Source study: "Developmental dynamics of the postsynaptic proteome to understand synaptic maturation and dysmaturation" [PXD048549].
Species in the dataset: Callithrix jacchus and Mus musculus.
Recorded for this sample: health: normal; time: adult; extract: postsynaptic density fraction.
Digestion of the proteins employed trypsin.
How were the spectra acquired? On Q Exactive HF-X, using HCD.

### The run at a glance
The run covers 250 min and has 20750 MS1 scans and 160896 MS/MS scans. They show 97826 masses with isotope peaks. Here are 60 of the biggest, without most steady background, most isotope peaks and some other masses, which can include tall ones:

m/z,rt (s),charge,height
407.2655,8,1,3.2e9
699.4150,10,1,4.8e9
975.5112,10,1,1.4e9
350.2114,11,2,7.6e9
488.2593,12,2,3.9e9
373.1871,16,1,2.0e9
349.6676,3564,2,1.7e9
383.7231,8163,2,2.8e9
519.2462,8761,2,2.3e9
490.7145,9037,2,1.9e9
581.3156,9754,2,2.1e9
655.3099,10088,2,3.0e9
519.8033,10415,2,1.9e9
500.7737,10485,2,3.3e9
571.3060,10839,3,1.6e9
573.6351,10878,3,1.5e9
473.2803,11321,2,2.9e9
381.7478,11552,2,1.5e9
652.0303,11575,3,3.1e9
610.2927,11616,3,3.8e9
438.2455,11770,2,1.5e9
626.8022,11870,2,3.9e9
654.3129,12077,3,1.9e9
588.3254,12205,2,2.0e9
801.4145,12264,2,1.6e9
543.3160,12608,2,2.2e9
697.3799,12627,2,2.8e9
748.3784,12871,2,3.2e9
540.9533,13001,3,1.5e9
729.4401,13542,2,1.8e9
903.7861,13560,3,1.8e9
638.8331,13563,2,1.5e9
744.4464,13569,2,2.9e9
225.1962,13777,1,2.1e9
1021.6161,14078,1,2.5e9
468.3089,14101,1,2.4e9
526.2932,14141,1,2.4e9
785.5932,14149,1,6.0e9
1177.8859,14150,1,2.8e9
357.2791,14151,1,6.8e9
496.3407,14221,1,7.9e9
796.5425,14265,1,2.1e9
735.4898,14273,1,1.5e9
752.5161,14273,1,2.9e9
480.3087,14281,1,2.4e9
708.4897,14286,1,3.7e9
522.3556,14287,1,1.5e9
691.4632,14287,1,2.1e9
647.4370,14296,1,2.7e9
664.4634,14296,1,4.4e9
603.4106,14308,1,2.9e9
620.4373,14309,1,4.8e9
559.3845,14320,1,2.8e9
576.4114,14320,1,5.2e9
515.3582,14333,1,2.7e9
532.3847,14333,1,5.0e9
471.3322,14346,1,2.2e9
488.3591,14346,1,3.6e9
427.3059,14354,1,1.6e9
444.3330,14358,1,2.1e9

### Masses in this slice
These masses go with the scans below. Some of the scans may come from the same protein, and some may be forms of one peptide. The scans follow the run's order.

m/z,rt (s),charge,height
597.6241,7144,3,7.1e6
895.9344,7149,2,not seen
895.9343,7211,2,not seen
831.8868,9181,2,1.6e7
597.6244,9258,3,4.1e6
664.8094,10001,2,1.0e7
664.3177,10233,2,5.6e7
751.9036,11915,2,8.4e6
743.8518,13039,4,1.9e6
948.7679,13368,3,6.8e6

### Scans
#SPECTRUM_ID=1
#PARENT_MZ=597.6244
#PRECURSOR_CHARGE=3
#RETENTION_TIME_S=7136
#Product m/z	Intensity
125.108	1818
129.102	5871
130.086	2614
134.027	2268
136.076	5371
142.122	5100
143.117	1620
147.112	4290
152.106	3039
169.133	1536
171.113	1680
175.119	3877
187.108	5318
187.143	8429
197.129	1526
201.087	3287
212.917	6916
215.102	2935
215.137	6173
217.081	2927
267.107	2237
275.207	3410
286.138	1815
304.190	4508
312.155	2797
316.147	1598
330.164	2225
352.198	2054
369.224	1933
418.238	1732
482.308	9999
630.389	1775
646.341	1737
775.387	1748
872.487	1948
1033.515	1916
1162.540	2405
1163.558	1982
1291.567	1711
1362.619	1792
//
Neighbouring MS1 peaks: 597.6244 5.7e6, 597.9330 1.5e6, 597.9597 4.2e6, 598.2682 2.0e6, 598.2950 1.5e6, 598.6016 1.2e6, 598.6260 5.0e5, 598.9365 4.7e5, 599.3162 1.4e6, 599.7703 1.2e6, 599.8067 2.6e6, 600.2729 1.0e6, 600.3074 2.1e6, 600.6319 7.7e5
Ions assigned:
- 129.102: y_1-18
- 130.086: y_1-17
- 147.112: y_1
- 187.143: a_2
- 197.129: b_2-18
- 215.137: b_2
- 275.207: y_2
- 286.138: int DVA
- 312.155: b_3-18
- 316.147: int TDV
- 330.164: b_3
- 630.389: y_5
- 872.487: y_7
- 1033.515: y_8
- 1162.540: y_9
- 1362.619: y_11
Best match: LTDVAEEC(cm)QNNQLKK
Estimated confidence: 0.99

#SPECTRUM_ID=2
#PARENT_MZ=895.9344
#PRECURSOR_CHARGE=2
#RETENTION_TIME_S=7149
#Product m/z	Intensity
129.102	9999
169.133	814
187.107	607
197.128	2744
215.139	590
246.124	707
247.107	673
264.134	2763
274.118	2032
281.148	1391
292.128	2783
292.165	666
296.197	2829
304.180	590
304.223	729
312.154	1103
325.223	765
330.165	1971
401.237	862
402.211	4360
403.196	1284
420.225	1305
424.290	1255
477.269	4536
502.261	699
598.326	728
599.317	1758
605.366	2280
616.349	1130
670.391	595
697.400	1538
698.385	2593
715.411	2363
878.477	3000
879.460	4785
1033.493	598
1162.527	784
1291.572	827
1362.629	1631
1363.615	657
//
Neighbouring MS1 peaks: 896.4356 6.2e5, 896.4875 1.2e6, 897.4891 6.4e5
Same neutral mass as scan 1, in a different charge state and at about the same time. Recurring here: that scan's b_2, b_3, y_8 and y_11.
Ions assigned:
- 129.102: y_1-18
- 197.128: b_2-18
- 215.139: b_2
- 312.154: b_3-18
- 330.165: b_3
- 1033.493: y_8
- 1362.629: y_11
Best match: LTDVAEEC(cm)QNNQLKK
Estimated confidence: 0.90

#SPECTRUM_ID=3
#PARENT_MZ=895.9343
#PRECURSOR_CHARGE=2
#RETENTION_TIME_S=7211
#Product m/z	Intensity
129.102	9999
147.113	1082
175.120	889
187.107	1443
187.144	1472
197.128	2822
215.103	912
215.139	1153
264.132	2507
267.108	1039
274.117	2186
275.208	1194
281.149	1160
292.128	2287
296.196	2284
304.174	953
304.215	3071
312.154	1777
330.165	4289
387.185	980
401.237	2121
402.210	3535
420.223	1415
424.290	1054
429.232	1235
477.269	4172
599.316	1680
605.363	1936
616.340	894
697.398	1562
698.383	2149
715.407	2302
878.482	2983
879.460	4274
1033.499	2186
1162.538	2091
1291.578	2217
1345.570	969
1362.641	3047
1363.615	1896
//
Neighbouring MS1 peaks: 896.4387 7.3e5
The same precursor as scan 2. Shared peaks include scan 2's b_2, b_3, y_8 and y_11.
Ions assigned:
- 129.102: y_1-18
- 147.113: y_1
- 187.144: a_2
- 197.128: b_2-18
- 215.139: b_2
- 275.208: y_2
- 312.154: b_3-18
- 330.165: b_3
- 387.185: int TDVA
- 401.237: a_4
- 429.232: b_4
- 1033.499: y_8
- 1162.538: y_9
- 1291.578: y_10
- 1362.641: y_11
Best match: LTDVAEEC(cm)QNNQLKK
Estimated confidence: 0.99

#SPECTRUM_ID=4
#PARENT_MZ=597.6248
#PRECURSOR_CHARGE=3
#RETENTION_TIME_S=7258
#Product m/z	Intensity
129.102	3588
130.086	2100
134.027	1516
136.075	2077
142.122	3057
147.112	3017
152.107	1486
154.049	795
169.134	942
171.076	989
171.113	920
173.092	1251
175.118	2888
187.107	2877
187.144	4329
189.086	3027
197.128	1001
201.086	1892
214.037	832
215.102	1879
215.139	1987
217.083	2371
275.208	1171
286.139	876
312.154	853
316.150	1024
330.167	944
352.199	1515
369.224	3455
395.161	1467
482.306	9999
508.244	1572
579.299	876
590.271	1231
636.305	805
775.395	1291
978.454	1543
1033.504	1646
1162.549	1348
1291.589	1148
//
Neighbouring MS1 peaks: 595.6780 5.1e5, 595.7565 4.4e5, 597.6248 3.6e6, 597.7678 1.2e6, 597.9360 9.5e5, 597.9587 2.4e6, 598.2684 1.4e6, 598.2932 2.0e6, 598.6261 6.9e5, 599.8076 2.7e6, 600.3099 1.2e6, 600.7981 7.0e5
Same precursor as scan 1, but 2 min later. Recurring here: that scan's b_2, b_3, y_1, y_2, y_8 and y_9.
Ions assigned:
- 129.102: y_1-18
- 130.086: y_1-17
- 147.112: y_1
- 187.144: a_2
- 197.128: b_2-18
- 215.139: b_2
- 275.208: y_2
- 286.139: int DVA
- 312.154: b_3-18
- 316.150: int TDV
- 330.167: b_3
- 1033.504: y_8
- 1162.549: y_9
- 1291.589: y_10
Best match: LTDVAEEC(cm)QNNQLKK
Estimated confidence: 0.99

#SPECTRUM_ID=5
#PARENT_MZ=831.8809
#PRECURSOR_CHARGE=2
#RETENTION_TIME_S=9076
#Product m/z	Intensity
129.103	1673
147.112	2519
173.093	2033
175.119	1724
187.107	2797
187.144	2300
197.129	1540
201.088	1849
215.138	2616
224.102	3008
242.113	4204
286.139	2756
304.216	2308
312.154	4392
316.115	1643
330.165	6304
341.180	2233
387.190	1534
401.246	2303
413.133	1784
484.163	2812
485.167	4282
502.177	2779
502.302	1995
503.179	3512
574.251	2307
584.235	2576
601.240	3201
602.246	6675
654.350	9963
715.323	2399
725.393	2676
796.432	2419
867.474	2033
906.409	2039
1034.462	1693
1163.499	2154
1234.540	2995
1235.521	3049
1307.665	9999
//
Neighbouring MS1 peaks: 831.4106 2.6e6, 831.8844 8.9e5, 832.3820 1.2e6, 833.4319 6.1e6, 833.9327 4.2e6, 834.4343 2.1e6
Relative to scan 1, this peptide measures about 128.10 Da lighter. Shared peaks include that scan's b_2, b_3 and y_1. Shifted by that mass: scan 1's y_11 to 1234.540 (y_10 here).
Ions assigned:
- 129.103: y_1-18
- 147.112: y_1
- 187.144: a_2
- 197.129: b_2-18
- 215.138: b_2
- 286.139: int DVA
- 312.154: b_3-18
- 330.165: b_3
- 387.190: int TDVA
- 502.302: y_4
- 1034.462: y_8
- 1163.499: y_9
- 1234.540: y_10
Best match: LTDVAEEC(cm)QNNQLK
Estimated confidence: 0.90

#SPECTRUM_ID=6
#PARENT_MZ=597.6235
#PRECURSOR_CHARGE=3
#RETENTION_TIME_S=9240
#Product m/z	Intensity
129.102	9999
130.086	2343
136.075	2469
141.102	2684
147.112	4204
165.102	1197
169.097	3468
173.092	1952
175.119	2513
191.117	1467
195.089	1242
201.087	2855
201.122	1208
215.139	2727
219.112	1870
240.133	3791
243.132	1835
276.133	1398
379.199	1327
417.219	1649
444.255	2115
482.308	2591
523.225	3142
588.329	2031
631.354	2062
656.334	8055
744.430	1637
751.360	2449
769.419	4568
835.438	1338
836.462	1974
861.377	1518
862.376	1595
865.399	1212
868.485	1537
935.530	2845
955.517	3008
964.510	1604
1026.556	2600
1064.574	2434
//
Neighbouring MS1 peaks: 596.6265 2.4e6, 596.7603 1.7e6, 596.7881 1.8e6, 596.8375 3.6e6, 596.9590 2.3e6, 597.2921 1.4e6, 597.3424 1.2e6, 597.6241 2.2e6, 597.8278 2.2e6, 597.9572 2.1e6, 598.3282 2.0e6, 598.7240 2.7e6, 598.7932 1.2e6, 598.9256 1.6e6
Ions assigned: no ion series assigned
Best match: no reliable match

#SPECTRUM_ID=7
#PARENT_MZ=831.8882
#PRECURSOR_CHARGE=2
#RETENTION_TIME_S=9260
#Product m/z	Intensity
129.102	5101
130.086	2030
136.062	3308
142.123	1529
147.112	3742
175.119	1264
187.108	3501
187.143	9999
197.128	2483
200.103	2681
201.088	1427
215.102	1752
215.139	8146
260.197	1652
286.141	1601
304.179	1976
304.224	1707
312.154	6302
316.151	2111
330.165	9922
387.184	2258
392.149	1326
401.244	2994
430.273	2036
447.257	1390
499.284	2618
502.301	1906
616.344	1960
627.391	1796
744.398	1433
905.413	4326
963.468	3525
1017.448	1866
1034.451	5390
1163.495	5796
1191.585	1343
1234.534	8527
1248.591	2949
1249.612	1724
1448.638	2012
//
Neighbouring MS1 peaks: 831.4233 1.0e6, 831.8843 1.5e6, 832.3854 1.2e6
The same precursor as scan 5, but 3 min later. Shared peaks include scan 5's b_2, b_3, y_1, y_4, y_8, y_9 and y_10.
Ions assigned:
- 129.102: y_1-18
- 130.086: y_1-17
- 147.112: y_1
- 187.108: int DV-28
- 187.143: a_2
- 197.128: b_2-18
- 201.088: int AE
- 215.102: int DV
- 215.139: b_2
- 260.197: y_2
- 286.141: int DVA
- 312.154: b_3-18
- 316.151: int TDV
- 330.165: b_3
- 387.184: int TDVA
- 502.301: y_4
- 616.344: y_5
- 744.398: y_6
- 905.413: y_7
- 1034.451: y_8
- 1163.495: y_9
- 1234.534: y_10
- 1448.638: y_12
Best match: LTDVAEEC(cm)QNNQLK
Estimated confidence: 0.99

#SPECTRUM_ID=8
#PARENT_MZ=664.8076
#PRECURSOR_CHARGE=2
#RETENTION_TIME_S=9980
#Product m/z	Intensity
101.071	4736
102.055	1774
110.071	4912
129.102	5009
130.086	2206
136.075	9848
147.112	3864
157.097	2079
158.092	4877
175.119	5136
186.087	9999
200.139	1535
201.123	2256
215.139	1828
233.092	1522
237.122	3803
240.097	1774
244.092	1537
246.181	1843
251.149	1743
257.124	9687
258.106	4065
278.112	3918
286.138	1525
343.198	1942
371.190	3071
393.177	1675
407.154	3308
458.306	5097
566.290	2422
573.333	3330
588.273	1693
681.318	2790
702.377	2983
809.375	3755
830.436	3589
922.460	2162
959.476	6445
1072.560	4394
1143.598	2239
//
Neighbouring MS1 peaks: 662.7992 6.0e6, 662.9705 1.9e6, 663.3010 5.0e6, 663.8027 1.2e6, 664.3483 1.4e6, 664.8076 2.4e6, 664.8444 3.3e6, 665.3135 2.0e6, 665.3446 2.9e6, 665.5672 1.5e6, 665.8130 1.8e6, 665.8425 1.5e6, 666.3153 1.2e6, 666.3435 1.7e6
Ions assigned:
- 101.071: immonium Q
- 102.055: immonium E
- 136.075: immonium Y
- 158.092: y_1-17
- 175.119: y_1
- 278.112: b_2
- 371.190: int EIQ
- 407.154: b_3
- 566.290: y_4
- 681.318: y_5
- 809.375: y_6
- 922.460: y_7
Best match: YNEIQN(deam)DYLR
Estimated confidence: 0.98

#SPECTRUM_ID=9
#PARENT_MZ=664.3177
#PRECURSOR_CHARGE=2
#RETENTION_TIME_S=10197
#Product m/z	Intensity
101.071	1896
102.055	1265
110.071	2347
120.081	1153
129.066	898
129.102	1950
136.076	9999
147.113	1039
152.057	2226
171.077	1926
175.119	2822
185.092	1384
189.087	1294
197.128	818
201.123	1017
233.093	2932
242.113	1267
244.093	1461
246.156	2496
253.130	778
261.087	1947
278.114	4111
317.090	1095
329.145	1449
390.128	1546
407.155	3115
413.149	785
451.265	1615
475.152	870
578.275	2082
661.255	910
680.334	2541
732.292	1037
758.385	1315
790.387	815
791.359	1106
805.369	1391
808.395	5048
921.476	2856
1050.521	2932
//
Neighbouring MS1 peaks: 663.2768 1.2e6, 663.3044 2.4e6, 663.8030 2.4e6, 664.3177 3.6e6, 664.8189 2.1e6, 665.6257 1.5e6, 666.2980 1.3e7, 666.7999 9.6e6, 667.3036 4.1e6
Relative to scan 8, the neutral mass is about 0.98 Da lighter. Recurring here: scan 8's b_2, b_3 and y_1. Moved by the same mass: scan 8's y_5 to 680.334, y_6 to 808.395, y_7 to 921.476.
Ions assigned:
- 101.071: immonium Q
- 102.055: immonium E
- 136.076: immonium Y
- 175.119: y_1
- 244.093: int NE
- 261.087: b_2-17
- 278.114: b_2
- 390.128: b_3-17
- 407.155: b_3
- 451.265: y_3
- 680.334: y_5
- 790.387: y_6-18
- 808.395: y_6
- 921.476: y_7
- 1050.521: y_8
Best match: YNEIQNDYLR
Estimated confidence: 0.99

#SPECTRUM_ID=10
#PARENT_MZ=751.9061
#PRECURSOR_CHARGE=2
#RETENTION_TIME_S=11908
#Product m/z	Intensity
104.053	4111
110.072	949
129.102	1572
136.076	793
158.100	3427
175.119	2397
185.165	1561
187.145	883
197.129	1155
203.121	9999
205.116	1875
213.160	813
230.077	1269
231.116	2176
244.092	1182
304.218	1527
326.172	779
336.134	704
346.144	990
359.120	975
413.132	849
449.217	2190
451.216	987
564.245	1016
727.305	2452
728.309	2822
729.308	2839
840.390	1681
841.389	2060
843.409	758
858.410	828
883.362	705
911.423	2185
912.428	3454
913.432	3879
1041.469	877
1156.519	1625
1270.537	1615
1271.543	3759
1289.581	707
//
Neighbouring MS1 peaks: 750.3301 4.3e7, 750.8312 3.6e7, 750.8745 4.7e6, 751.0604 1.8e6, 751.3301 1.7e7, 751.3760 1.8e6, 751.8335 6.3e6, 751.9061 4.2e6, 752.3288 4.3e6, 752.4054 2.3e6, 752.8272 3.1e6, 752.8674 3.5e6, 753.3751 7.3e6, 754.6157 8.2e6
Ions assigned:
- 129.102: y_1-18
- 187.145: a_2
- 197.129: b_2-18
- 326.172: b_3-18
Best match: LTEVEAQTIEELK
Estimated confidence: 0.60
Lower-ranked matches: KSAGDIADAVTLWR (confidence 0.05); another sequence or form (confidence 0.35)
The evidence is split between these peptides.

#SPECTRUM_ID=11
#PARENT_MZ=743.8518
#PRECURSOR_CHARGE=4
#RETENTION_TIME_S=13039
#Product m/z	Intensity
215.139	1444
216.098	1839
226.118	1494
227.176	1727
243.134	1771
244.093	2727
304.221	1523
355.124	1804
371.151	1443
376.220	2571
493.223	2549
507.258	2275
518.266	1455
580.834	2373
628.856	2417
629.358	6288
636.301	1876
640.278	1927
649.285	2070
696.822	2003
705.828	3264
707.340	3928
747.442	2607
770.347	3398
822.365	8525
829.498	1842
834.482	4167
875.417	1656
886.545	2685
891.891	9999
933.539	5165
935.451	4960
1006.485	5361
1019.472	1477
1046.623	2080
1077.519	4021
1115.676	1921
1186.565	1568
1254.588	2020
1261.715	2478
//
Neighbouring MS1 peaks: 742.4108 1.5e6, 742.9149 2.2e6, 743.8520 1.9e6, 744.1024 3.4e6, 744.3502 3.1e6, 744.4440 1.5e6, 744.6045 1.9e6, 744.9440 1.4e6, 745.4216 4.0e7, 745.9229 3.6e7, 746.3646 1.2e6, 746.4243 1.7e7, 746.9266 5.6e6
Ions assigned:
- 215.139: int TI
- 216.098: int QD-28
- 243.134: int IE
- 244.093: int QD
- 376.220: y_3
- 507.258: y_4
- 636.301: y_5
- 640.278: b_13-18(2+)
- 649.285: b_13(2+)
- 696.822: b_14-18(2+)
- 705.828: b_14(2+)
- 707.340: y_6
- 770.347: b_15(2+)
- 822.365: y_7
- 891.891: b_17(2+)
- 935.451: y_8
- 1006.485: y_9
- 1019.472: b_20(2+)
- 1077.519: y_10
Best match: KSEPSSPDHGSSTIEQDLAALDAEMTQK
Estimated confidence: 0.90

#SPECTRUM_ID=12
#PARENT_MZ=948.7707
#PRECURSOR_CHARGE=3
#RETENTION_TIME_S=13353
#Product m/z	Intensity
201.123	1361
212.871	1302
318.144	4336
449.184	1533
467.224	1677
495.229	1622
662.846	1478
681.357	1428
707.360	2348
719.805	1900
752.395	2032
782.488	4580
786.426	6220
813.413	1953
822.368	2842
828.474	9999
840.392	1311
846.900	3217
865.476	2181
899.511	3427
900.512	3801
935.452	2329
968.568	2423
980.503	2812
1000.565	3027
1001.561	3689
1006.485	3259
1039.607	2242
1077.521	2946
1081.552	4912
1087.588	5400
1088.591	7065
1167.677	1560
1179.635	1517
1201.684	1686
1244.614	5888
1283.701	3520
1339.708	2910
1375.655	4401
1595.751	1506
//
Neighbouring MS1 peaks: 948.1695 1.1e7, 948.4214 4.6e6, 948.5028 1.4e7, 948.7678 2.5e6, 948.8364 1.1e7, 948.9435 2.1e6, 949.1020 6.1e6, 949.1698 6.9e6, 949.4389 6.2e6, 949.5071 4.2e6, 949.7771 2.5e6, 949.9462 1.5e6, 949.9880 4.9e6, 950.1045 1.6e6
Against scan 11, the neutral mass is about 128.09 Da lighter. The peaks in common include scan 11's y_7, y_8, y_9 and y_10.
Ions assigned:
- 495.229: y_9-17(2+)
- 822.368: y_7
- 935.452: y_8
- 1006.485: y_9
- 1077.521: y_10
Best match: SEPSSPDHGSSTIEQDLAALDAEMTQK
Estimated confidence: 0.60
Lower-ranked matches: another sequence or form (confidence 0.40)
Probably co-isolated: GFPGYMYTDLATIYER (2+), giving y_3 467.224, y_5 681.357, y_6 752.395, y_7 865.476, y_8 980.503, y_9 1081.552, y_10 1244.614, y_11 1375.655, y_13 1595.751

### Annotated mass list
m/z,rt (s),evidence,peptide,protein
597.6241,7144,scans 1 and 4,LTDVAEEC(cm)QNNQLKK,PLCB1
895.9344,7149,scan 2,LTDVAEEC(cm)QNNQLKK,PLCB1
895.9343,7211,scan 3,LTDVAEEC(cm)QNNQLKK,PLCB1
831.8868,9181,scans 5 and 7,LTDVAEEC(cm)QNNQLK,PLCB1
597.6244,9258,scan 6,unknown,-
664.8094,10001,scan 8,YNEIQN(deam)DYLR,PLCB1
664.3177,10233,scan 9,YNEIQNDYLR,PLCB1
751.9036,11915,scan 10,LTEVEAQTIEELK (uncertain),"PLCB1, if the peptide is right"
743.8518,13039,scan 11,KSEPSSPDHGSSTIEQDLAALDAEMTQK,PLCB1
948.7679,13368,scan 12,SEPSSPDHGSSTIEQDLAALDAEMTQK (uncertain),"PLCB1, if the peptide is right"

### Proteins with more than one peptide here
- Scans 1, 2, 3, 4, 5, 7, 8, 9 and 11: 4 peptides of 1-phosphatidylinositol 4,5-bisphosphate phosphodiesterase (PLCB1, U3EKX0). These scans cover residues 952-961, 977-1004 and 1042-1056 of its 1216 residues. Scans 10 and 12 may belong here too.